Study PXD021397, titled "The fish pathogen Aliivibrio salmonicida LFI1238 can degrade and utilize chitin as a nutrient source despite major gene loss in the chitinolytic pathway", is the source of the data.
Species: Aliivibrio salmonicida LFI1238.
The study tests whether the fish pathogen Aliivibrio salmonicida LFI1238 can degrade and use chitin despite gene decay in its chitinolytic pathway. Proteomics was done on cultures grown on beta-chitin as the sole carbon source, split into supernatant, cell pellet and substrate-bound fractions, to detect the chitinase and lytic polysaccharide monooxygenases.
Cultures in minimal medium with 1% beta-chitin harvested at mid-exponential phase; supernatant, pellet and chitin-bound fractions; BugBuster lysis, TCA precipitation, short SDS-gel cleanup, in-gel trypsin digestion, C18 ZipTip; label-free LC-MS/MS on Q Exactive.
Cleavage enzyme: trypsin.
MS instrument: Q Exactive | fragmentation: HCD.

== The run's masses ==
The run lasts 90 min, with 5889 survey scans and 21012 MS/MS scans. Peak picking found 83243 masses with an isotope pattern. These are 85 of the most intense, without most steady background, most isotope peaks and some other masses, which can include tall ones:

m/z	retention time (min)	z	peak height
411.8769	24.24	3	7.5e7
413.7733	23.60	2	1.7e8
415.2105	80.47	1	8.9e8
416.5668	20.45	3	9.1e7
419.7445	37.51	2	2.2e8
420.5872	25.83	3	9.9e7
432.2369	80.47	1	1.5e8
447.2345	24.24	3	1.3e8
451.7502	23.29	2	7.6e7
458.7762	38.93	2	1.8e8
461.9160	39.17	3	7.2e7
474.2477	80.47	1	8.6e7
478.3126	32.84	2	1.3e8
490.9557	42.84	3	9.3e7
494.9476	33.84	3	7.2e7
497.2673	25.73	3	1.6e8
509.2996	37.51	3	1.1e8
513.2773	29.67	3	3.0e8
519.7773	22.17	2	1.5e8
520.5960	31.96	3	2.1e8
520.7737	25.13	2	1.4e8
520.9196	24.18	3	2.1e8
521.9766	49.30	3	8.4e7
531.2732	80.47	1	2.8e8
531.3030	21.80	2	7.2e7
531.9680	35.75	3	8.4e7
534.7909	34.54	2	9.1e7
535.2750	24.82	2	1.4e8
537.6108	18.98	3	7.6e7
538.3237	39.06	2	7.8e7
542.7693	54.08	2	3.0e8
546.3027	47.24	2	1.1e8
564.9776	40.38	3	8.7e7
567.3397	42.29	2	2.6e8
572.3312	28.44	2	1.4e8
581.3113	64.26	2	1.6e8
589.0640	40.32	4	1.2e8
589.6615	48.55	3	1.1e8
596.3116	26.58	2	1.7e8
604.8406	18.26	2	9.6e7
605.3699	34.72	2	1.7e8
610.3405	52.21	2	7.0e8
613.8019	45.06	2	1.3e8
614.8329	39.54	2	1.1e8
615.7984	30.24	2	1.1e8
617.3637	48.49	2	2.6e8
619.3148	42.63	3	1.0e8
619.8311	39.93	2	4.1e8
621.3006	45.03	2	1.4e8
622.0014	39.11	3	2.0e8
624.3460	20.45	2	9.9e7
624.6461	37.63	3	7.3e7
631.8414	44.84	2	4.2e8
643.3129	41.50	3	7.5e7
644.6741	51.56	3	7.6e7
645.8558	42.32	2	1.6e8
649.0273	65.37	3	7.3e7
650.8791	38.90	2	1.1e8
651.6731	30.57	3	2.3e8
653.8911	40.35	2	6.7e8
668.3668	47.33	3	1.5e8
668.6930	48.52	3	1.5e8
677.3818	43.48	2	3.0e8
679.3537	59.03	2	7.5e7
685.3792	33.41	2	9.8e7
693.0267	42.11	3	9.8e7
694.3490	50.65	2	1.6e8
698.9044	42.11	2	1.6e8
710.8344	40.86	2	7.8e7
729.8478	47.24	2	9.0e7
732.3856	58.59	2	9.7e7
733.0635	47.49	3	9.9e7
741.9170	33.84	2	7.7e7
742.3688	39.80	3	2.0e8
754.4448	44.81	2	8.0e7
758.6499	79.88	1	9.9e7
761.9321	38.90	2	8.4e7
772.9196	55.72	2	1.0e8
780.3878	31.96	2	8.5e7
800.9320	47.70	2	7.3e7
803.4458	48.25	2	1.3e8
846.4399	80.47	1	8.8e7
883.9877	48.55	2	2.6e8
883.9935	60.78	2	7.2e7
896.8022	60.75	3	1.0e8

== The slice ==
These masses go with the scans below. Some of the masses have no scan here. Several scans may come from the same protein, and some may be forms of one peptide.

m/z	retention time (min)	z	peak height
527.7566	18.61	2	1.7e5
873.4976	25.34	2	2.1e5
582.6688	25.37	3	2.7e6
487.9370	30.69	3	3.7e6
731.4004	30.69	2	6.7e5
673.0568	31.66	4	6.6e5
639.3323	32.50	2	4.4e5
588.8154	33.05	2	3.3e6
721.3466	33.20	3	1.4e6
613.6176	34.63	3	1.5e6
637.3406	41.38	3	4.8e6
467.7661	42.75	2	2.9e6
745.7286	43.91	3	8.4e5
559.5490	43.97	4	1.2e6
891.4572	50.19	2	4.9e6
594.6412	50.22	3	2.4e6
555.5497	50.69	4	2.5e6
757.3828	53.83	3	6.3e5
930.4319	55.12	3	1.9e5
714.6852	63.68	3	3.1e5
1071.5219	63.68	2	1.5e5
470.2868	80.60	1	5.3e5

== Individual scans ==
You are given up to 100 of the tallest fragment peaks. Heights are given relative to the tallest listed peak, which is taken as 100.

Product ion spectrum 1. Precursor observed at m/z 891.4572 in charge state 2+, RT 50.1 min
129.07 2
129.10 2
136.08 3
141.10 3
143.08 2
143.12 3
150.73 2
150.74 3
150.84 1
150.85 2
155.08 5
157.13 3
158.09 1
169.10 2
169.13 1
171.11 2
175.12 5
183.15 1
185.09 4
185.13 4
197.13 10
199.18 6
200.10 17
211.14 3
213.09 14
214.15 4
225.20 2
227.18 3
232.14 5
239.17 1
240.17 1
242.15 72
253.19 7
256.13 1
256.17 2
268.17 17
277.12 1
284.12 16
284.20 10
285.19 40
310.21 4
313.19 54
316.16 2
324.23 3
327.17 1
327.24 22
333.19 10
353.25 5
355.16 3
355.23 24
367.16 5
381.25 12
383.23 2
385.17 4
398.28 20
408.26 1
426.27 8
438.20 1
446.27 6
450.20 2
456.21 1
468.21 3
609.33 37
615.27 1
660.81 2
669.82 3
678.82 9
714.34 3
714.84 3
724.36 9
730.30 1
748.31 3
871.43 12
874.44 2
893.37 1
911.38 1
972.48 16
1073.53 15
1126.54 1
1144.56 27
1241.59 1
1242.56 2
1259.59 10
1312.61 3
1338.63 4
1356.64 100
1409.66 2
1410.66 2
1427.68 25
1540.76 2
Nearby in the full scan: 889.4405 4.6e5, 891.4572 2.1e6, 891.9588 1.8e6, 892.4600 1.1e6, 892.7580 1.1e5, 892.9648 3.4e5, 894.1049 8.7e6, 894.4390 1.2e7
Fragment annotation:
mz,ion
175.12,y1 +R
232.14,y2 +G
333.19,y3 +T
446.27,y4 +I
609.33,y5 +Y
724.36,y6 +D
871.43,y7 +F
972.48,y8 +T
1073.53,y9 +T
1144.56,y10 +A
1259.59,y11 +D
1356.64,y12 +P
678.82,y12++
1427.68,y13 +A
714.34,y13++
1540.76,y14 +I
129.07,b2 +AG
242.15,b3 +L
355.23,b4 +I
426.27,b5 +A
158.09,y1-NH3
316.16,y3-NH3
1126.54,y10-H2O
1241.59,y11-H2O
1242.56,y11-NH3
1338.63,y12-H2O
669.82,y12-H2O++
1409.66,y13-H2O
408.26,b5-H2O
214.15,a3
327.24,a4
398.28,a5
141.10,int AP-CO
143.12,int GL-CO
157.13,int IA-CO
169.10,int AP
171.11,int GL
185.09,int PD-CO
185.13,int IA
199.18,int LI-CO
213.09,int PD
227.18,int LI
284.12,int APD
284.20,int GLI
355.16,int APDA
385.17,int PDAT
136.08,imm Y
714.84,y13++ iso1
1410.66,y13-H2O iso1
First choice: AGLIAPDATTFDYITGR
P(correct): 99%
From: 3-isopropylmalate dehydratase large subunit (leuC, B6ELJ8)

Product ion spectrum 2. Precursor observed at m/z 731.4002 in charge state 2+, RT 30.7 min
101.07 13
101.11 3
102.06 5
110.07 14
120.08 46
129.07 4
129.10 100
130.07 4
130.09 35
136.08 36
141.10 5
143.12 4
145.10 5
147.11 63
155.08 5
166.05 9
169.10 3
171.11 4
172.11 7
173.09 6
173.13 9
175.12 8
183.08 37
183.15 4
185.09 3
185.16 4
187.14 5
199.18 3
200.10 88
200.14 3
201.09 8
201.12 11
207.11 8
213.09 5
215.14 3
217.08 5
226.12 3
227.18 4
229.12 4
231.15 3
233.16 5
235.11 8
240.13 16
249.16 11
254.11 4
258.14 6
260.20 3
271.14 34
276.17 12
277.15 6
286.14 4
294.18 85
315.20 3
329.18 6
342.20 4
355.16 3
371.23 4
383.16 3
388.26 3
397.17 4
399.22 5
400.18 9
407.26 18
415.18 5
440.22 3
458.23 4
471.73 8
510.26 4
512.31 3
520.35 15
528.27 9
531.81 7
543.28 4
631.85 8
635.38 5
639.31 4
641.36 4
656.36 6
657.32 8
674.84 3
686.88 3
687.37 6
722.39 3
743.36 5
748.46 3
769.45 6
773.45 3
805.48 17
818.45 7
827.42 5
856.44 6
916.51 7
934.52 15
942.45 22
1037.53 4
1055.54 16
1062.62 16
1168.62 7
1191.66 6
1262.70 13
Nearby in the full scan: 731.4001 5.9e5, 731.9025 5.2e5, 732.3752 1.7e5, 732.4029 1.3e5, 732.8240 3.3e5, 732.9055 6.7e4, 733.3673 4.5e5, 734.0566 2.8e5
Fragment annotation:
mz,ion
147.11,y1 +K
294.18,y2 +F
407.26,y3 +I
520.35,y4 +I
635.38,y5 +D
748.46,y6 +L
805.48,y7 +G
934.52,y8 +E
1062.62,y9 +K
531.81,y9++
1191.66,y10 +E
1262.70,y11 +A
631.85,y11++
200.10,b2 +AQ
271.14,b3 +A
400.18,b4 +E
657.32,b6 +KE
827.42,b8 +GL
942.45,b9 +D
471.73,b9++
1055.54,b10 +I
1168.62,b11 +I
129.10,y1-H2O
130.09,y1-NH3
276.17,y2-H2O
277.15,y2-NH3
916.51,y8-H2O
686.88,y12-H2O++
687.37,y12-NH3++
183.08,b2-NH3
254.11,b3-NH3
383.16,b4-NH3
639.31,b6-H2O
1037.53,b10-H2O
172.11,a2
722.39,prec-H2O++
143.12,int GL-CO
171.11,int GL
173.09,int AE-CO
199.18,int II-CO
201.09,int AE
201.12,int LD-CO
227.18,int II
229.12,int LD
240.13,int EK-H2O
258.14,int EK
286.14,int GLD
329.18,int AEK
342.20,int LDI
399.22,int GLDI
415.18,int EGLD
458.23,int AEKE
101.07,imm Q
101.11,imm K
102.06,imm E
120.08,imm F
First choice: AQAEKEGLDIIFK
P(correct): 99%
From: 3-isopropylmalate dehydratase large subunit (leuC, B6ELJ8)

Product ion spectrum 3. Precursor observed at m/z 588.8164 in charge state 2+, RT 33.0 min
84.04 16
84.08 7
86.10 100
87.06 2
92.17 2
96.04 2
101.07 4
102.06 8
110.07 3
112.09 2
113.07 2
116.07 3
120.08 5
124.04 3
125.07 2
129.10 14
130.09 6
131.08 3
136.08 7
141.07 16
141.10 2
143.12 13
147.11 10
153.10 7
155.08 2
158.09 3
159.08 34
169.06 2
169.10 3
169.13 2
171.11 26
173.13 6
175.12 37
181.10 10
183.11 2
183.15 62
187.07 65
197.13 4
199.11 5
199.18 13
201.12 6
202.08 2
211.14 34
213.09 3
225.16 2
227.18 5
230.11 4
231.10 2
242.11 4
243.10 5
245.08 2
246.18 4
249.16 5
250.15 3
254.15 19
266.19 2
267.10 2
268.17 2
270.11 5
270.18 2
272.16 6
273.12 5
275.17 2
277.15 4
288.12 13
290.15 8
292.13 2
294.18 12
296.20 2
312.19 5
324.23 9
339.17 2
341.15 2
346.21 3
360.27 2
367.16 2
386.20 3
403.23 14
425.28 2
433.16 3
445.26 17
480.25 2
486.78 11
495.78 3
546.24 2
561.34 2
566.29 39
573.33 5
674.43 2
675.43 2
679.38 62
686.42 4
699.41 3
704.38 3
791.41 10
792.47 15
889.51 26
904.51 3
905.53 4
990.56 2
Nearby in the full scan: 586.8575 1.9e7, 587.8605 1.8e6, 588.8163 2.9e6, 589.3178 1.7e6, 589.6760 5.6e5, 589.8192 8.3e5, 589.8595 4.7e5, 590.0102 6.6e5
Fragment annotation:
mz,ion
175.12,y1 +R
290.15,y2 +D
403.23,y3 +I
566.29,y4 +Y
679.38,y5 +L
792.47,y6 +I
889.51,y7 +P
445.26,y7++
990.56,y8 +T
495.78,y8++
187.07,b2 +GE
288.12,b3 +T
158.09,y1-NH3
273.12,y2-NH3
386.20,y3-NH3
486.78,y8-H2O++
169.06,b2-H2O
270.11,b3-H2O
367.16,b4-H2O
480.25,b5-H2O
159.08,a2
171.11,int TP-CO
181.10,int TP-H2O
183.15,int PI-CO
199.11,int TP
199.18,int IL-CO
211.14,int PI
213.09,int ET-H2O
227.18,int IL
231.10,int ET
249.16,int LY-CO
277.15,int LY
294.18,int TPI-H2O
312.19,int TPI
324.23,int PIL
425.28,int TPIL
84.04,imm E-H2O
86.10,imm L/I
102.06,imm E
112.09,imm R-NH3
136.08,imm Y
First choice: GETPILYIDR
P(correct): 99%
From: 3-isopropylmalate dehydratase large subunit (leuC, B6ELJ8)

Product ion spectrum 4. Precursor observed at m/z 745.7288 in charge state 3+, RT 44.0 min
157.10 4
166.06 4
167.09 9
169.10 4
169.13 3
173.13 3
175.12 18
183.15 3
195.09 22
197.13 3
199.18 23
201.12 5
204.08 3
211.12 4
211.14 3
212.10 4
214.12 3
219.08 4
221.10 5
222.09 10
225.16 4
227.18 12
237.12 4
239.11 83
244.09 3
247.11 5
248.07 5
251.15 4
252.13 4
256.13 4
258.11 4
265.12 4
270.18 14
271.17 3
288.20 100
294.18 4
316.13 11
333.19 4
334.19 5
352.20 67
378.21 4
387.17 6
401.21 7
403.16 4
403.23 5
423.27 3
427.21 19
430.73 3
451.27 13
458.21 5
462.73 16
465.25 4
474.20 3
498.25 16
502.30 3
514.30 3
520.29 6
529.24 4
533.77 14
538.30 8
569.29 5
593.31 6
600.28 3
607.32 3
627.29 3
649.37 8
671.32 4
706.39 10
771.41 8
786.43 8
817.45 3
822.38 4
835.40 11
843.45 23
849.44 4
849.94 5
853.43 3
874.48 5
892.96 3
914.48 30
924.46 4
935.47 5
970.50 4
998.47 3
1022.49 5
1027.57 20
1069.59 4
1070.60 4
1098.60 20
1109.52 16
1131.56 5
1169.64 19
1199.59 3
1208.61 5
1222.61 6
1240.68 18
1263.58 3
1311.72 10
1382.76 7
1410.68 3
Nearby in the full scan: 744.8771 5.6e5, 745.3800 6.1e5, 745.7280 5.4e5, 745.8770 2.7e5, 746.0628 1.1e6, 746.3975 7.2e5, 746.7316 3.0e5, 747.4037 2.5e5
Fragment annotation:
mz,ion
175.12,y1 +R
288.20,y2 +I
403.23,y3 +D
649.37,y5 +FV
786.43,y6 +H
843.45,y7 +G
914.48,y8 +A
1027.57,y9 +I
1098.60,y10 +A
1169.64,y11 +A
1240.68,y12 +A
1311.72,y13 +A
1382.76,y14 +A
849.44,y17++ +PAM[+15.9949]
892.96,y18++ +S
239.11,b2 +TH
352.20,b3 +L
451.27,b4 +V
538.30,b5 +S
706.39,b7 +PA
853.43,b8 +M[+15.9949]
427.21,b8++
924.46,b9 +A
462.73,b9++
498.25,b10++ +A
533.77,b11++ +A
569.29,b12++ +A
1208.61,b13 +A
271.17,y2-NH3
817.45,y17-CH4SO++
221.10,b2-H2O
334.19,b3-H2O
520.29,b5-H2O
835.40,b8-H2O
211.12,a2
423.27,a4
167.09,int GH-CO
169.10,int PA
195.09,int GH
214.12,int AAA
219.08,int AM[+15.9949]
251.15,int HL
256.13,int SPA
316.13,int PAM[+15.9949]
387.17,int PAM[+15.9949]A
403.16,int SPAM[+15.9949]
458.21,int PAM[+15.9949]AA
529.24,int PAM[+15.9949]AAA
849.94,y17++ iso1
First choice: THLVSPAM[+15.9949]AAAAAIAGHFVDIR
P(correct): 99%
From: 3-isopropylmalate dehydratase large subunit (leuC, B6ELJ8)

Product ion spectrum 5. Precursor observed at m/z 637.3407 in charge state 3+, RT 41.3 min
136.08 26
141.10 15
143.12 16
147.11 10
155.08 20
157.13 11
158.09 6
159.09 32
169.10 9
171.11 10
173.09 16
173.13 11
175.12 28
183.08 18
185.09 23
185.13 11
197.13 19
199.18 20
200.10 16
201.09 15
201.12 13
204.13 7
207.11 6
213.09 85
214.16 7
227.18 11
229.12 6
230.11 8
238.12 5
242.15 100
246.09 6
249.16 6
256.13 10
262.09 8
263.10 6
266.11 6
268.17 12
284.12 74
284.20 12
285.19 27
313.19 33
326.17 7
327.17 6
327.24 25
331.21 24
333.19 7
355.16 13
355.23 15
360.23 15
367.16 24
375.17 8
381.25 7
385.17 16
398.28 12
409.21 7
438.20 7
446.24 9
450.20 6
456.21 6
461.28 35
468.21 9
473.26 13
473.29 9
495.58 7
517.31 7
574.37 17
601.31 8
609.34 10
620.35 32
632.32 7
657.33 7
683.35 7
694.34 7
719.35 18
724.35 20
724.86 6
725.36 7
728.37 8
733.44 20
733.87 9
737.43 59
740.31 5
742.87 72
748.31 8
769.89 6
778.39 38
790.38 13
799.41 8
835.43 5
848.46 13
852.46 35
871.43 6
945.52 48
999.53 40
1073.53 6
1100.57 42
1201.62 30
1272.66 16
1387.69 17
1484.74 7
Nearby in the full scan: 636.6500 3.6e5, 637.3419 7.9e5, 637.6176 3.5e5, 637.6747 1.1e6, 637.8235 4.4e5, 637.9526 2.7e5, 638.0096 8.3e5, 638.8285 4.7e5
Relative to scan 1, this peptide measures about 128.10 Da heavier. The peaks in common include that scan's b3 and b4. Shifted by that mass: scan 1's y2 to 360.23 (y3 here), y3 to 461.28 (y4 here), y4 to 574.37 (y5 here), y5 to 737.43 (y6 here), y6 to 852.46 (y7 here).
Fragment annotation:
mz,ion
147.11,y1 +K
360.23,y3 +GR
461.28,y4 +T
574.37,y5 +I
737.43,y6 +Y
852.46,y7 +D
999.53,y8 +F
1100.57,y9 +T
1201.62,y10 +T
601.31,y10++
1272.66,y11 +A
1387.69,y12 +D
694.34,y12++
1484.74,y13 +P
742.87,y13++
778.39,y14++ +A
242.15,b3 +AGL
355.23,b4 +I
835.43,y7-NH3
733.87,y13-H2O++
214.16,a3
327.24,a4
284.12,int APD
284.20,int GLI
355.16,int APDA
385.17,int PDAT
136.08,imm Y
First choice: AGLIAPDATTFDYITGRK
P(correct): 99%
From: 3-isopropylmalate dehydratase large subunit (leuC, B6ELJ8)
Probably co-isolated: EAEPDIFNAIR [z=2] - y1 175.12, b2 201.09, y4 473.29, y5 620.35, y6 733.44, y7 848.46, y8 945.52

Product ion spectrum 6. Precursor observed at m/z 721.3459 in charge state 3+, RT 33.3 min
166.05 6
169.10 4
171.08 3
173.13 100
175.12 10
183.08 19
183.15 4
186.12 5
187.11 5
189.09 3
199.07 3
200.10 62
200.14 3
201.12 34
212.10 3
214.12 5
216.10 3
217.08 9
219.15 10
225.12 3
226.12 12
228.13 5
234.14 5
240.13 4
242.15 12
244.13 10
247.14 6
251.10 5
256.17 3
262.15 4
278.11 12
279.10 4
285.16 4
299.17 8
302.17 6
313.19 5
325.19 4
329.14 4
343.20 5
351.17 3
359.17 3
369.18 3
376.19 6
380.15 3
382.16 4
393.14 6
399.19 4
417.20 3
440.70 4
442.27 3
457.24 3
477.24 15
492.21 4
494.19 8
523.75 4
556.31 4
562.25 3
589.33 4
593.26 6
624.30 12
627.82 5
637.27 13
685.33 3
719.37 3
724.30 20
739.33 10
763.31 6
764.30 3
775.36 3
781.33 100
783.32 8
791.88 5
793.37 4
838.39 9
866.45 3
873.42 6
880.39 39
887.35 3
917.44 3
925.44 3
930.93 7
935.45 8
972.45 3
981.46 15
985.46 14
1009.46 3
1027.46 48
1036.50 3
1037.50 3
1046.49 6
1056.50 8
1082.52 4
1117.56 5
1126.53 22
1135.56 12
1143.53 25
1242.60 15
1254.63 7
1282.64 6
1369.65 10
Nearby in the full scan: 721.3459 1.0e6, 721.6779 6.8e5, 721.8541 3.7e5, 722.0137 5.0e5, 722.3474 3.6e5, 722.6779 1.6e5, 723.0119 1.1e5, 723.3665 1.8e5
Fragment annotation:
mz,ion
175.12,y1 +R
262.15,y2 +S
376.19,y3 +N
477.24,y4 +T
637.27,y5 +C[+57.0215]
724.30,y6 +S
781.33,y7 +G
880.39,y8 +V
440.70,y8++
1027.46,y9 +F
1126.53,y10 +V
1254.63,y11 +K
627.82,y11++
1369.65,y12 +D
685.33,y12++
791.88,y14++ +NV
873.42,y15++ +Y
930.93,y16++ +D
981.46,y17++ +T
201.12,b2 +SL
302.17,b3 +T
417.20,b4 +D
793.37,b7 +YNV
1036.50,b9 +DK
1135.56,b10 +V
1282.64,b11 +F
359.17,y3-NH3
763.31,y7-H2O
764.30,y7-NH3
382.16,y7-H2O++
1009.46,y9-H2O
972.45,y17-H2O++
399.19,b4-H2O
562.25,b5-H2O
775.36,b7-H2O
1117.56,b10-H2O
173.13,a2
186.12,int NV-CO
189.09,int TD-CO
199.07,int TD-H2O
214.12,int NV
216.10,int TN
217.08,int TD
219.15,int VF-CO
244.13,int DK
247.14,int VF
251.10,int DY-CO
278.11,int YN
279.10,int DY
329.14,int NVD
343.20,int VDK
380.15,int TDY
393.14,int DYN
442.27,int VDKV
457.24,int NVDK
492.21,int DYNV
494.19,int TDYN
1037.50,b9 iso1
First choice: SLTDYNVDKVFVGSC[+57.0215]TNSR
P(correct): 99%
From: 3-isopropylmalate dehydratase large subunit (leuC, B6ELJ8)

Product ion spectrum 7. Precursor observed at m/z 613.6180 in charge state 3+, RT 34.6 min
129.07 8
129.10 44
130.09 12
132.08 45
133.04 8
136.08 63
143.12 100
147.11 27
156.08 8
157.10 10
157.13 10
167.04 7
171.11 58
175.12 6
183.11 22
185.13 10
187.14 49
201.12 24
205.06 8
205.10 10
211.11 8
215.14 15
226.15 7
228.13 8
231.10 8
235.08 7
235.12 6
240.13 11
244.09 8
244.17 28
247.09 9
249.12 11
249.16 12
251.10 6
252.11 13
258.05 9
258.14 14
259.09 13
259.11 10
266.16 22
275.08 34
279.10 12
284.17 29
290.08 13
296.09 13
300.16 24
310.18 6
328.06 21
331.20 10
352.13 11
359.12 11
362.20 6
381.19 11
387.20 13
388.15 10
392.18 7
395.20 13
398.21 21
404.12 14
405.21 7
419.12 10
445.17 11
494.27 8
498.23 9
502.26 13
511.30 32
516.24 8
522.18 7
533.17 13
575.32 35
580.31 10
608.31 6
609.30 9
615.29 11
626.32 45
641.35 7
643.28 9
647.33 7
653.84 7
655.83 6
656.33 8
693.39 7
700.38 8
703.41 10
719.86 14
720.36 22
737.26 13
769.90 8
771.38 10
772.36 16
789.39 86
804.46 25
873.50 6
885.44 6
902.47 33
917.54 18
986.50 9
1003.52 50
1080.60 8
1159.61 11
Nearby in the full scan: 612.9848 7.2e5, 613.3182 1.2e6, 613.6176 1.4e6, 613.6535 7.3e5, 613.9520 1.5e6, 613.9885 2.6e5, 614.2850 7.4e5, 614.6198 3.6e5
Fragment annotation:
mz,ion
147.11,y1 +K
284.17,y2 +H
398.21,y3 +N
511.30,y4 +L
626.32,y5 +D
789.39,y6 +Y
395.20,y6++
902.47,y7 +L
1003.52,y8 +T
502.26,y8++
1159.61,y10 +GV
580.31,y10++
653.84,y11++ +F
275.08,b2 +NC[+57.0215]
404.12,b3 +E
533.17,b4 +E
737.26,b6 +FG
129.10,y1-H2O
130.09,y1-NH3
266.16,y2-H2O
381.19,y3-NH3
494.27,y4-NH3
608.31,y5-H2O
609.30,y5-NH3
771.38,y6-H2O
772.36,y6-NH3
885.44,y7-NH3
986.50,y8-NH3
258.05,b2-NH3
247.09,a2
240.13,int GVT-H2O
258.14,int GVT
392.18,int LYD
405.21,int FGVT
419.12,int C[+57.0215]EE
133.04,imm C(cam)
136.08,imm Y
First choice: NC[+57.0215]EEFGVTLYDLNHK
P(correct): 99%
From: 3-isopropylmalate dehydratase large subunit (leuC, B6ELJ8)
Probably co-isolated: GLEVGADDYITKPFSPK [z=3] - b2 171.11, y2 244.17, b3 300.16, y3 331.20, y5 575.32, y6 703.41, y7 804.46, y8 917.54, y9 1080.60

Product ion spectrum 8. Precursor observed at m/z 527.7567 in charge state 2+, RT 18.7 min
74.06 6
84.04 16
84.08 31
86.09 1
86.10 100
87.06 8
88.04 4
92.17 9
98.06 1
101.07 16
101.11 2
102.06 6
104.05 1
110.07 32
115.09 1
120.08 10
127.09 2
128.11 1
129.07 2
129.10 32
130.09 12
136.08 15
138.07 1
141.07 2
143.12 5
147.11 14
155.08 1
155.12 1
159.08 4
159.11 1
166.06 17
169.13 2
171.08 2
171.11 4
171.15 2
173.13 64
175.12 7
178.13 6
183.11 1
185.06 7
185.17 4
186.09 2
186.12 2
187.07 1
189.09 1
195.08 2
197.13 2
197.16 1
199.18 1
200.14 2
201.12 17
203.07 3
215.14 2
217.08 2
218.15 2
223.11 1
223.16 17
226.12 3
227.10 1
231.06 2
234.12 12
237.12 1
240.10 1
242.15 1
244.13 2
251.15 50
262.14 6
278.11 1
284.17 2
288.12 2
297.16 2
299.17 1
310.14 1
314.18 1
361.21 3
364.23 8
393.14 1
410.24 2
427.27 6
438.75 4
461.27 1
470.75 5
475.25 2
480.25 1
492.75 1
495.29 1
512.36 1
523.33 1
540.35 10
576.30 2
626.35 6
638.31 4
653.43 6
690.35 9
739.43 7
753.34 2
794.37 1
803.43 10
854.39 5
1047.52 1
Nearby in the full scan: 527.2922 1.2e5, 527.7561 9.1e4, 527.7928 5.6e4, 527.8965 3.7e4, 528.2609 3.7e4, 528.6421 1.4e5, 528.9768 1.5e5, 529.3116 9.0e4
Relative to scan 6, this peptide measures about 1107.52 Da lighter. The peaks in common include scan 6's b2. Shifted by that mass: scan 6's y11 to 147.11 (y1 here), y12 to 262.14 (y2 here).
Fragment annotation:
mz,ion
147.11,y1 +K
262.14,y2 +D
361.21,y3 +V
475.25,y4 +N
638.31,y5 +Y
753.34,y6 +D
854.39,y7 +T
201.12,b2 +SL
129.10,y1-H2O
130.09,y1-NH3
244.13,y2-H2O
183.11,b2-H2O
173.13,a2
393.14,int DYN
74.06,imm T
84.08,imm K-NH3
86.10,imm L/I
87.06,imm N
88.04,imm D
101.11,imm K
136.08,imm Y
First choice: SLTDYNVDK
P(correct): 99%
From: 3-isopropylmalate dehydratase large subunit (leuC, B6ELJ8)
Probably co-isolated: KGQLLIQLNDDKAK [z=3] - b2 186.12, y2 218.15, b3 314.18, b4 427.27, y4 461.27, b5 540.35, y5 576.30, b6 653.43, y6 690.35, y7 803.43

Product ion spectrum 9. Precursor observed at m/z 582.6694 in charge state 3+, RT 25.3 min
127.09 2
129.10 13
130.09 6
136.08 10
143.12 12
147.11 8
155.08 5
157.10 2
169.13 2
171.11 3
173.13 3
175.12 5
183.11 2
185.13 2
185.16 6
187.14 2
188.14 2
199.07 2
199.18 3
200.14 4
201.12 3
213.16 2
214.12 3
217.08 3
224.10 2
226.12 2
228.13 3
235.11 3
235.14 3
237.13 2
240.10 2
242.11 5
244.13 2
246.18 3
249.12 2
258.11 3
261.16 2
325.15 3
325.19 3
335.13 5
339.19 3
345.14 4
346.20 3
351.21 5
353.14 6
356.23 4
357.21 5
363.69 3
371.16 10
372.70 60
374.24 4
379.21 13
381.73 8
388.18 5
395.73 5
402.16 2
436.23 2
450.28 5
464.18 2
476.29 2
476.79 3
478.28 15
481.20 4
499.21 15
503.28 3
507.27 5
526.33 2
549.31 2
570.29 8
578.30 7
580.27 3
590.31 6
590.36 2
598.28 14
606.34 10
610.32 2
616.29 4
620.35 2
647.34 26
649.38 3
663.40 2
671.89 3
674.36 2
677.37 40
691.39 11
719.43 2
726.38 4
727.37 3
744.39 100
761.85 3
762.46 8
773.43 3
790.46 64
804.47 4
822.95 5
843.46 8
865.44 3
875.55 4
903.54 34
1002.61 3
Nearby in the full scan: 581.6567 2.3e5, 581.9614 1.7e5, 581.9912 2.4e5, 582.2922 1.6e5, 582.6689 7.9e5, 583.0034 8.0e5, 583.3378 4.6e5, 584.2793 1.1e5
Fragment annotation:
mz,ion
147.11,y1 +K
246.18,y2 +V
374.24,y3 +Q
503.28,y4 +E
590.31,y5 +S
647.34,y6 +G
744.39,y7 +P
372.70,y7++
843.46,y8 +V
171.11,b2 +VA
379.21,b4 +AH
478.28,b5 +V
606.34,b6 +Q
677.37,b7 +A
339.19,b7++
790.46,b8 +L
395.73,b8++
903.54,b9 +I
1002.61,b10 +V
129.10,y1-H2O
130.09,y1-NH3
356.23,y3-H2O
357.21,y3-NH3
726.38,y7-H2O
727.37,y7-NH3
363.69,y7-H2O++
773.43,b8-NH3
143.12,a2
351.21,a4
450.28,a5
649.38,a7
762.46,a8
875.55,a9
127.09,int PG-CO
155.08,int PG
185.13,int AL
185.16,int IV-CO
199.07,int SE-H2O
200.14,int VQ-CO
213.16,int IV
217.08,int SE
224.10,int PGS-H2O
228.13,int VQ
237.13,int HV
240.10,int EQ-H2O
242.11,int PGS
258.11,int EQ
345.14,int SEQ
371.16,int PGSE
402.16,int GSEQ
436.23,int AHVQ
499.21,int PGSEQ
598.28,int PGSEQV
First choice: VAAHVQALIVPGSEQVK
P(correct): 99%
From: 3-isopropylmalate dehydratase large subunit (leuC, B6ELJ8)

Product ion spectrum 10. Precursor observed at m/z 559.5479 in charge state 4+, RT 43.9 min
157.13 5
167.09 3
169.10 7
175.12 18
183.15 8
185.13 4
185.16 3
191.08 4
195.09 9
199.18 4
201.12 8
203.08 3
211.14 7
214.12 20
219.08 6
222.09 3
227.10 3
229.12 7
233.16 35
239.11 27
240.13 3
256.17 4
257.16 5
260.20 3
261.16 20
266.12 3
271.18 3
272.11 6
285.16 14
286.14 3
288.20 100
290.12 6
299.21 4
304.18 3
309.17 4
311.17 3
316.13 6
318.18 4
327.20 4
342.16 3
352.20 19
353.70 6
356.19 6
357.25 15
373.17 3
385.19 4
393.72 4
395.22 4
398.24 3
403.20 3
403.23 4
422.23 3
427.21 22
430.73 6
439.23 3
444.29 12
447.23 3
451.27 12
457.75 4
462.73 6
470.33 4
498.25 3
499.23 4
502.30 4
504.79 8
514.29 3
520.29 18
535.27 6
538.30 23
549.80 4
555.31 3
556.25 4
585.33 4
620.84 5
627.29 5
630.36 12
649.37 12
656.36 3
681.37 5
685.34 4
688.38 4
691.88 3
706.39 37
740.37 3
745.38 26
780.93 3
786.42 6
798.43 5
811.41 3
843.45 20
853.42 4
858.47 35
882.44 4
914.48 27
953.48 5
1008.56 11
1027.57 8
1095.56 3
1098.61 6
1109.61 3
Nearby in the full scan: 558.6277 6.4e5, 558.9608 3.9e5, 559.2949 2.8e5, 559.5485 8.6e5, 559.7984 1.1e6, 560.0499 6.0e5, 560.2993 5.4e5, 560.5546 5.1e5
The same neutral mass as scan 4, in a different charge state and at about the same time. Shared peaks include that scan's y2, y3, y5, y6, y7, y8, y9 and y10.
Fragment annotation:
mz,ion
175.12,y1 +R
288.20,y2 +I
403.23,y3 +D
502.30,y4 +V
649.37,y5 +F
786.42,y6 +H
393.72,y6++
843.45,y7 +G
422.23,y7++
914.48,y8 +A
457.75,y8++
1027.57,y9 +I
514.29,y9++
1098.61,y10 +A
549.80,y10++
585.33,y11++ +A
620.84,y12++ +A
656.36,y13++ +A
691.88,y14++ +A
239.11,b2 +TH
352.20,b3 +L
451.27,b4 +V
538.30,b5 +S
318.18,b6++ +P
706.39,b7 +A
353.70,b7++
853.42,b8 +M[+15.9949]
427.21,b8++
462.73,b9++ +A
498.25,b10++ +A
271.18,y2-NH3
520.29,b5-H2O
309.17,b6-H2O++
688.38,b7-H2O
157.13,int AI-CO
167.09,int GH-CO
169.10,int PA
185.13,int AI
191.08,int AM[+15.9949]-CO
195.09,int GH
201.12,int DI-CO
214.12,int AAA
219.08,int AM[+15.9949]
229.12,int DI
256.17,int AAI
266.12,int AGH
285.16,int AAAA
316.13,int PAM[+15.9949]
327.20,int AAAI
342.16,int GHF
499.23,int HFVD
First choice: THLVSPAM[+15.9949]AAAAAIAGHFVDIR
P(correct): 99%
From: 3-isopropylmalate dehydratase large subunit (leuC, B6ELJ8)
Probably co-isolated: MASLIQSGLDLTPIITHHYK [z=4] - b2 203.08, b3 290.12, b4 403.20, y3 447.23, y5 685.34, y6 798.43, y8 1008.56, y9 1109.61

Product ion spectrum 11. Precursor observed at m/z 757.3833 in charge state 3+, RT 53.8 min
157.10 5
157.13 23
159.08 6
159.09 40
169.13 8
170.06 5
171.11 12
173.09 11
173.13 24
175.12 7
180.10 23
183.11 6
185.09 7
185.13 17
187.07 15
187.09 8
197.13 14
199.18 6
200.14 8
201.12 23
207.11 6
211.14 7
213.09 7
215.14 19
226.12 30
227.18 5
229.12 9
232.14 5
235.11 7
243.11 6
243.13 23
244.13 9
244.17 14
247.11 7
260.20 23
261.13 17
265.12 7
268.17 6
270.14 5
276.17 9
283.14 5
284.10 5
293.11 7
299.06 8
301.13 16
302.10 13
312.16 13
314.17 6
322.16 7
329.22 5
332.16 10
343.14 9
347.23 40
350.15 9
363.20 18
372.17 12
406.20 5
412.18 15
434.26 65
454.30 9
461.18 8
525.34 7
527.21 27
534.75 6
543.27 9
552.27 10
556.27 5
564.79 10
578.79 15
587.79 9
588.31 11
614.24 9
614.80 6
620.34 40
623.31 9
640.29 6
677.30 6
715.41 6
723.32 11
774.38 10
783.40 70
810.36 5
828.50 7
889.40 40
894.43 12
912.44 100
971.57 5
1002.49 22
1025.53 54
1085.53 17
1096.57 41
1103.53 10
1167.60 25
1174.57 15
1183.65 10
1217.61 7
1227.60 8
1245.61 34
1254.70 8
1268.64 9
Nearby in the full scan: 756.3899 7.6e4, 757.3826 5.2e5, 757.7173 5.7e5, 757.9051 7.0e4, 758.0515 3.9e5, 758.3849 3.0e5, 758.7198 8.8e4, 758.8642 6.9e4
Fragment annotation:
mz,ion
260.20,y2 +LK
347.23,y3 +S
434.26,y4 +S
620.34,y5 +W
783.40,y6 +Y
912.44,y7 +E
1025.53,y8 +I
1096.57,y9 +A
1167.60,y10 +A
1268.64,y11 +T
276.17,b2 +KF
363.20,b3 +S
588.31,b5 +PQ
774.38,b7 +GE
889.40,b8 +D
1002.49,b9 +L
1103.53,b10 +T
552.27,b10++
1174.57,b11 +A
587.79,b11++
1245.61,b12 +A
623.31,b12++
329.22,y3-H2O
894.43,y7-H2O
1085.53,b10-H2O
543.27,b10-H2O++
578.79,b11-H2O++
1227.60,b12-H2O
1217.61,a12
157.10,int SP-CO
157.13,int AI-CO
159.08,int GE-CO
173.09,int TA
173.13,int SL-CO
183.11,int SL-H2O
185.09,int SP
185.13,int AI
187.07,int GE
197.13,int LT-H2O
201.12,int SL
207.11,int FS-CO
215.14,int LT
226.12,int PQ
229.12,int DL
235.11,int FS
243.13,int IE
244.13,int TAA
265.12,int EY-CO
283.14,int PQG
293.11,int EY
302.10,int GED
314.17,int AIE
322.16,int YW-CO
350.15,int YW
406.20,int IEY
412.18,int PQGE
527.21,int PQGED
640.29,int PQGEDL
159.09,imm W
First choice: KFSPQGEDLTAAIEYWSSLK
P(correct): 99%
From: 3-isopropylmalate dehydratase large subunit (leuC, B6ELJ8)

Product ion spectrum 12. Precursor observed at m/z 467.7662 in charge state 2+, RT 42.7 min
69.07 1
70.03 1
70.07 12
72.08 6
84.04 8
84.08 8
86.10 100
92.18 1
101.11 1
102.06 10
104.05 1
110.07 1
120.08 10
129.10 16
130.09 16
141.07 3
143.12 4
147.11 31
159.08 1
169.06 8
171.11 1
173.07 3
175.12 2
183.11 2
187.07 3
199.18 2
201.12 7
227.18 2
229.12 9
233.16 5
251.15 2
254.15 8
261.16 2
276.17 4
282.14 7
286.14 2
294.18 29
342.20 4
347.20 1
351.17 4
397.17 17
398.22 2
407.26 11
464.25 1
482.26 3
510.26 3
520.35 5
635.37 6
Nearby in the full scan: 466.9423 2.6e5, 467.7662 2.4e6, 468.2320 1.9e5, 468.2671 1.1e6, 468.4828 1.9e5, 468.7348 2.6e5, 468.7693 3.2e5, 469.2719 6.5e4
Compared with scan 2, the neutral mass is about 527.27 Da lighter. Recurring here: scan 2's y1, y2, y3, y4 and y5.
Fragment annotation:
mz,ion
147.11,y1 +K
294.18,y2 +F
407.26,y3 +I
520.35,y4 +I
635.37,y5 +D
187.07,b2 +EG
129.10,y1-H2O
130.09,y1-NH3
276.17,y2-H2O
169.06,b2-H2O
282.14,b3-H2O
397.17,b4-H2O
510.26,b5-H2O
102.06,a1
159.08,a2
143.12,int GL-CO
171.11,int GL
199.18,int II-CO
201.12,int LD-CO
227.18,int II
229.12,int LD
233.16,int IF-CO
261.16,int IF
286.14,int GLD
342.20,int LDI
84.04,imm E-H2O
84.08,imm K-NH3
86.10,imm L/I
101.11,imm K
120.08,imm F
First choice: EGLDIIFK
P(correct): 99%
From: 3-isopropylmalate dehydratase large subunit (leuC, B6ELJ8)

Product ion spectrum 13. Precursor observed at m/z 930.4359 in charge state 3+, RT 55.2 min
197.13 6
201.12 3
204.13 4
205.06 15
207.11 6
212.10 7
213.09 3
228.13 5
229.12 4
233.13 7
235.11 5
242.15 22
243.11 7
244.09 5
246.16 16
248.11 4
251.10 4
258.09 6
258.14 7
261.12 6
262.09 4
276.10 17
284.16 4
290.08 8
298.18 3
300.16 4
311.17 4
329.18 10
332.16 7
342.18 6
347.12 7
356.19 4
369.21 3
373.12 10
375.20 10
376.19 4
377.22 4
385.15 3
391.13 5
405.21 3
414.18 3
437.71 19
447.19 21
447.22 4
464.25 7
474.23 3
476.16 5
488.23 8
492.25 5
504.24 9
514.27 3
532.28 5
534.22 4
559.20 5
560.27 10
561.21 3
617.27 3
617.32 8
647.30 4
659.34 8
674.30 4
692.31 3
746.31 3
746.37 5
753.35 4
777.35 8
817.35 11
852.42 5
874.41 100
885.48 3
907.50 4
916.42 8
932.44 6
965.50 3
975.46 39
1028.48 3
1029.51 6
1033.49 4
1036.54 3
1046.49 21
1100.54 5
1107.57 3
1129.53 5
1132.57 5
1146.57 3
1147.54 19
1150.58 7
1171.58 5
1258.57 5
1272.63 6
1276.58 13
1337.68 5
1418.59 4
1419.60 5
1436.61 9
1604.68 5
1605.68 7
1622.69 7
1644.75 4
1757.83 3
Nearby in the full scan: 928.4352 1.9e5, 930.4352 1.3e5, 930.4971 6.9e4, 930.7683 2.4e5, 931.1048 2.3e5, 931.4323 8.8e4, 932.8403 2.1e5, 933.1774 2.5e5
Fragment annotation:
mz,ion
874.41,b8
975.46,b9 +T
1046.49,b10 +A
1028.48,b10-H2O
First choice: FSPQGEDLTAAIEYWSSLKTDDDAK at M+2
P(correct): 25%
From: 3-isopropylmalate dehydratase large subunit (leuC, B6ELJ8), if the peptide is right

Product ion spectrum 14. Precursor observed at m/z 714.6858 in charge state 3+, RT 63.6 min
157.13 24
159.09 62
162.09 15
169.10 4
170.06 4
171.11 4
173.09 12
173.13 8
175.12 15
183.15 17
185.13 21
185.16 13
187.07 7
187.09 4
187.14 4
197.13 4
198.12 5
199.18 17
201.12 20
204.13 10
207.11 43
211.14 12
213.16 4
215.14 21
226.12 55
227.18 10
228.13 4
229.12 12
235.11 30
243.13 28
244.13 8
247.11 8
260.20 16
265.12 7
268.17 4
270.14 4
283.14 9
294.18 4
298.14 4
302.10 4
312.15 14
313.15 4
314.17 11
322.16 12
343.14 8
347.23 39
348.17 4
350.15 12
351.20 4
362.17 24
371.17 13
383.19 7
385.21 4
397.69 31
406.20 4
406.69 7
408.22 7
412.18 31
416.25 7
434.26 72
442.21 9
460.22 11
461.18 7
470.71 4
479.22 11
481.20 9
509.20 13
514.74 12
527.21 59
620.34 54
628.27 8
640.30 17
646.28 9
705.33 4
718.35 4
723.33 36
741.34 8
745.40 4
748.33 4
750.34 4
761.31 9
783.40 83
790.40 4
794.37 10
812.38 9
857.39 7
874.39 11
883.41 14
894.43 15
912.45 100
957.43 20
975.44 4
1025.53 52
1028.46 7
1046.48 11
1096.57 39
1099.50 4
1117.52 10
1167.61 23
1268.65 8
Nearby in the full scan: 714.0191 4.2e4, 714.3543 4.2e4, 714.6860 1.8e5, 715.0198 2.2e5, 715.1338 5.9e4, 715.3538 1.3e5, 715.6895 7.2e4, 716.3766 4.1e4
Relative to scan 11, this peptide measures about 128.09 Da lighter. Shared peaks include scan 11's y4, y5, y6, y7, y8, y9, y10 and y11. Moved by the same mass: scan 11's b3 to 235.11 (b2 here), b5 to 460.22 (b4 here), b7 to 646.28 (b6 here), b8 to 761.31 (b7 here), b9 to 874.39 (b8 here).
Fragment annotation:
mz,ion
260.20,y2 +LK
347.23,y3 +S
434.26,y4 +S
620.34,y5 +W
783.40,y6 +Y
912.45,y7 +E
1025.53,y8 +I
1096.57,y9 +A
1167.61,y10 +A
1268.65,y11 +T
235.11,b2 +FS
460.22,b4 +PQ
646.28,b6 +GE
761.31,b7 +D
874.39,b8 +L
975.44,b9 +T
1046.48,b10 +A
1117.52,b11 +A
416.25,y4-H2O
894.43,y7-H2O
442.21,b4-H2O
628.27,b6-H2O
957.43,b9-H2O
1028.46,b10-H2O
1099.50,b11-H2O
207.11,a2
157.13,int AI-CO
173.09,int TA
173.13,int SL-CO
185.13,int AI
187.07,int GE
187.14,int LT-CO
197.13,int LT-H2O
198.12,int PQ-CO
201.12,int SL
215.14,int LT
226.12,int PQ
229.12,int DL
243.13,int IE
244.13,int TAA
283.14,int PQG
302.10,int GED
313.15,int SPQ
314.17,int AIE
322.16,int YW-CO
350.15,int YW
385.21,int AAIE
406.20,int IEY
412.18,int PQGE
527.21,int PQGED
640.30,int PQGEDL
159.09,imm W
First choice: FSPQGEDLTAAIEYWSSLK
P(correct): 99%
From: 3-isopropylmalate dehydratase large subunit (leuC, B6ELJ8)

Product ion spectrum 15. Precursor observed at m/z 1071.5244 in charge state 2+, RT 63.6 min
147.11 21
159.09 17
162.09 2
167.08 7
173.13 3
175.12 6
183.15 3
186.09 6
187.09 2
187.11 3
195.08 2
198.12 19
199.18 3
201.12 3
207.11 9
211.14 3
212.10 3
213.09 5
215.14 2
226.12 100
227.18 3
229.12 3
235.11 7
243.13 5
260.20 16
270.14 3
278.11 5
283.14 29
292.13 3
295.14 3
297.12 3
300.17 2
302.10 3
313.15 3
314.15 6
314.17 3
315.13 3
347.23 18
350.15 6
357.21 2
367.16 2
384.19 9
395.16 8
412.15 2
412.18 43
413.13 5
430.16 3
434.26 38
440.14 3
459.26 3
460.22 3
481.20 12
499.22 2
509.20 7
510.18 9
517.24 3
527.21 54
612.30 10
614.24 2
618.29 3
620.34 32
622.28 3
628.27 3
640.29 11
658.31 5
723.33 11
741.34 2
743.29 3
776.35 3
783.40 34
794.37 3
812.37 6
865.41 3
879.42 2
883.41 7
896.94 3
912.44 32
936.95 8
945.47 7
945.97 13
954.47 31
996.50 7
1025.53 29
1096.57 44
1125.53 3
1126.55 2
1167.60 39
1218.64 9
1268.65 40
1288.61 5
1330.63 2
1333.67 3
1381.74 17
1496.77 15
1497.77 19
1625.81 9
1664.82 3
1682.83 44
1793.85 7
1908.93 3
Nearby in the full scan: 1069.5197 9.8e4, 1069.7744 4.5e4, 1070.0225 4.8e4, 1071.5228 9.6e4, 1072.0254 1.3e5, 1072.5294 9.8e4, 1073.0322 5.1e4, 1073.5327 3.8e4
Same neutral mass as scan 14, in a different charge state and at about the same time. The peaks in common include that scan's y4, y5, y6, y7, y8, y9, y10 and y11.
Fragment annotation:
mz,ion
147.11,y1 +K
260.20,y2 +L
347.23,y3 +S
434.26,y4 +S
620.34,y5 +W
783.40,y6 +Y
912.44,y7 +E
1025.53,y8 +I
1096.57,y9 +A
1167.60,y10 +A
1268.65,y11 +T
1381.74,y12 +L
1496.77,y13 +D
1625.81,y14 +E
1682.83,y15 +G
954.47,y17++ +PQ
235.11,b2 +FS
460.22,b4 +PQ
517.24,b5 +G
1664.82,y15-H2O
1793.85,y16-NH3
896.94,y16-H2O++
945.47,y17-H2O++
945.97,y17-NH3++
314.15,b3-H2O
628.27,b6-H2O
743.29,b7-H2O
207.11,a2
173.13,int SL-CO
186.09,int QG
198.12,int PQ-CO
201.12,int SL
215.14,int LT
226.12,int PQ
229.12,int DL
243.13,int IE
283.14,int PQG
295.14,int SPQ-H2O
297.12,int QGE-H2O
302.10,int GED
313.15,int SPQ
314.17,int AIE
315.13,int QGE
350.15,int YW
357.21,int LTAA
412.18,int PQGE
430.16,int QGED
527.21,int PQGED
640.29,int PQGEDL
159.09,imm W
1497.77,y13 iso1
First choice: FSPQGEDLTAAIEYWSSLK
P(correct): 99%
From: 3-isopropylmalate dehydratase large subunit (leuC, B6ELJ8)

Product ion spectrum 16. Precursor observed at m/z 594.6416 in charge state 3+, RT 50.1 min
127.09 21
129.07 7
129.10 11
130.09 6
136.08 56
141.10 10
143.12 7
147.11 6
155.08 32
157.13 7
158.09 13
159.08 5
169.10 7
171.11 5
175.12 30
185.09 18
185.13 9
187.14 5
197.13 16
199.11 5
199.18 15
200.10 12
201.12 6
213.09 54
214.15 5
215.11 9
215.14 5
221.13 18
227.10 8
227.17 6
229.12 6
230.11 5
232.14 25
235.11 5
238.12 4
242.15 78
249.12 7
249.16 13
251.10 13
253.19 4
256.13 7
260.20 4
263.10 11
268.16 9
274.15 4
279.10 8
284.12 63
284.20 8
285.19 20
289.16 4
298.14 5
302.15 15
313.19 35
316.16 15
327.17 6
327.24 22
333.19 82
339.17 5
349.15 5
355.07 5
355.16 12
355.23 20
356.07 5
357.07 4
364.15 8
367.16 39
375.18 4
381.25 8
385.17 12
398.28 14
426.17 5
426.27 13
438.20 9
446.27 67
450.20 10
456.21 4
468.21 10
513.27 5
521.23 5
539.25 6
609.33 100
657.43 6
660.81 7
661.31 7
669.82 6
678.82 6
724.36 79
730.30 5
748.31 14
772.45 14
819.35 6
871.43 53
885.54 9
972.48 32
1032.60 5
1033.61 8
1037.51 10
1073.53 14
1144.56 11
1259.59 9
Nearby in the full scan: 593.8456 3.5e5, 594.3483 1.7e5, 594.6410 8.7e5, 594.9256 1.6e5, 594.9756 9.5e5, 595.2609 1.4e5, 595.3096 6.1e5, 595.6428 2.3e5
Same neutral mass as scan 1, in a different charge state and at about the same time. The peaks in common include that scan's y5, y6, y7, y8, y9, y10, y11 and y12++.
Fragment annotation:
mz,ion
175.12,y1 +R
232.14,y2 +G
333.19,y3 +T
446.27,y4 +I
609.33,y5 +Y
724.36,y6 +D
871.43,y7 +F
972.48,y8 +T
1073.53,y9 +T
1144.56,y10 +A
1259.59,y11 +D
678.82,y12++ +P
129.07,b2 +AG
242.15,b3 +L
355.23,b4 +I
426.27,b5 +A
158.09,y1-NH3
215.11,y2-NH3
316.16,y3-NH3
669.82,y12-H2O++
214.15,a3
327.24,a4
398.28,a5
141.10,int AP-CO
143.12,int GL-CO
157.13,int IA-CO
159.08,int TG
169.10,int AP
171.11,int GL
185.09,int PD-CO
185.13,int IA
187.14,int IT-CO
197.13,int IT-H2O
199.18,int LI-CO
213.09,int PD
215.14,int IT
221.13,int TF-CO
227.17,int LI
235.11,int FD-CO
249.12,int TF
251.10,int DY-CO
263.10,int FD
279.10,int DY
284.12,int APD
284.20,int GLI
355.16,int APDA
364.15,int TFD
385.17,int PDAT
426.17,int FDY
539.25,int FDYI
136.08,imm Y
First choice: AGLIAPDATTFDYITGR
P(correct): 99%
From: 3-isopropylmalate dehydratase large subunit (leuC, B6ELJ8)

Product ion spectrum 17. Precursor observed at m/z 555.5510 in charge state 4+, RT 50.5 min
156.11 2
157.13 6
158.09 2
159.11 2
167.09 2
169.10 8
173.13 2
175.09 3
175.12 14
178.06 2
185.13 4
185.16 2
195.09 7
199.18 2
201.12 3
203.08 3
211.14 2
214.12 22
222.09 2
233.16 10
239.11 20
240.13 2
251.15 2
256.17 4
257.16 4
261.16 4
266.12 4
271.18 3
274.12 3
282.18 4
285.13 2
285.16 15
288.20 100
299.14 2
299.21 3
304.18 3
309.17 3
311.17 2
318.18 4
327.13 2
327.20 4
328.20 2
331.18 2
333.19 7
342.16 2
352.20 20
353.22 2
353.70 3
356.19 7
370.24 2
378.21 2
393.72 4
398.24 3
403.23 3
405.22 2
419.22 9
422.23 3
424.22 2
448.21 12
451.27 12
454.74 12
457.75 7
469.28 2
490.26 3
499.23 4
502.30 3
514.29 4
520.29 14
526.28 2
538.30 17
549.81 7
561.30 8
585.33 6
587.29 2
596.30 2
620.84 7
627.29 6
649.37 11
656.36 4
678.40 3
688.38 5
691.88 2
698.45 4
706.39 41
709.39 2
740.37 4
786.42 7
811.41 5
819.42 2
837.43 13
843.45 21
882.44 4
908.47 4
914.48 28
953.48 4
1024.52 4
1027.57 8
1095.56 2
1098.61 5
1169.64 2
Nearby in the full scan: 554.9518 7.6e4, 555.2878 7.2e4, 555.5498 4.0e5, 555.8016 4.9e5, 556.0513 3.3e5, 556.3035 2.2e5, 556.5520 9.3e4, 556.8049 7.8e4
Against scan 10, the neutral mass is about 15.99 Da lighter. Recurring here: that scan's y9, y9++, y10, y10++, y11++, y12++, y13++ and y14++. Moved by the same mass, divided by the ion's charge: scan 10's b8 to 837.43, b8++ to 419.22, b9++ to 454.74, b10++ to 490.26.
Fragment annotation:
mz,ion
175.12,y1 +R
288.20,y2 +I
403.23,y3 +D
502.30,y4 +V
649.37,y5 +F
786.42,y6 +H
393.72,y6++
843.45,y7 +G
422.23,y7++
914.48,y8 +A
457.75,y8++
1027.57,y9 +I
514.29,y9++
1098.61,y10 +A
549.81,y10++
1169.64,y11 +A
585.33,y11++
620.84,y12++ +A
656.36,y13++ +A
691.88,y14++ +A
239.11,b2 +TH
352.20,b3 +L
451.27,b4 +V
538.30,b5 +S
318.18,b6++ +P
706.39,b7 +A
353.70,b7++
837.43,b8 +M
419.22,b8++
908.47,b9 +A
454.74,b9++
490.26,b10++ +A
158.09,y1-NH3
271.18,y2-NH3
520.29,b5-H2O
309.17,b6-H2O++
688.38,b7-H2O
819.42,b8-H2O
678.40,a7
157.13,int AI-CO
167.09,int GH-CO
169.10,int PA
175.09,int AM-CO
185.13,int AI
195.09,int GH
203.08,int AM
214.12,int AAA
251.15,int HL
256.17,int AAI
266.12,int AGH
274.12,int AMA
285.13,int HF
285.16,int AAAA
327.20,int AAAI
342.16,int GHF
499.23,int HFVD
First choice: THLVSPAMAAAAAIAGHFVDIR
P(correct): 99%
From: 3-isopropylmalate dehydratase large subunit (leuC, B6ELJ8)

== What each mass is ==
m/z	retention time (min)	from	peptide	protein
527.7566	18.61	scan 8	SLTDYNVDK	leuC
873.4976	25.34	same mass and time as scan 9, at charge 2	VAAHVQALIVPGSEQVK	leuC
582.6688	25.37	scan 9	VAAHVQALIVPGSEQVK	leuC
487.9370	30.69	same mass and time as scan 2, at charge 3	AQAEKEGLDIIFK	leuC
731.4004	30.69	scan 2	AQAEKEGLDIIFK	leuC
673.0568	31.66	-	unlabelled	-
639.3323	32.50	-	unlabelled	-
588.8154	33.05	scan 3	GETPILYIDR	leuC
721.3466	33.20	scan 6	SLTDYNVDKVFVGSC[+57.0215]TNSR	leuC
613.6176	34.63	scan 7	NC[+57.0215]EEFGVTLYDLNHK	leuC
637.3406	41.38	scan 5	AGLIAPDATTFDYITGRK	leuC
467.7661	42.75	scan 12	EGLDIIFK	leuC
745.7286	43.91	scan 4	THLVSPAM[+15.9949]AAAAAIAGHFVDIR	leuC
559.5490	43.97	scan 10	THLVSPAM[+15.9949]AAAAAIAGHFVDIR	leuC
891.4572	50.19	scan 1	AGLIAPDATTFDYITGR	leuC
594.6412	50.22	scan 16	AGLIAPDATTFDYITGR	leuC
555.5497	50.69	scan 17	THLVSPAMAAAAAIAGHFVDIR	leuC
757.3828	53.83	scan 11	KFSPQGEDLTAAIEYWSSLK	leuC
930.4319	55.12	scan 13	FSPQGEDLTAAIEYWSSLKTDDDAK at M+2 (only a guess)	leuC, if the peptide is right
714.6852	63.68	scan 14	FSPQGEDLTAAIEYWSSLK	leuC
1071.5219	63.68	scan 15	FSPQGEDLTAAIEYWSSLK	leuC
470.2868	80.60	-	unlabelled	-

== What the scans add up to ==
- Scans 1, 2, 3, 4, 5, 6, 7, 8, 9, 10, 11, 12, 14, 15, 16 and 17: 12 peptides of 3-isopropylmalate dehydratase large subunit (leuC, B6ELJ8). These scans cover residues 22-31, 91-105, 232-268, 335-353, 369-398 and 444-465 of its 471 residues. Scan 13 may belong here too.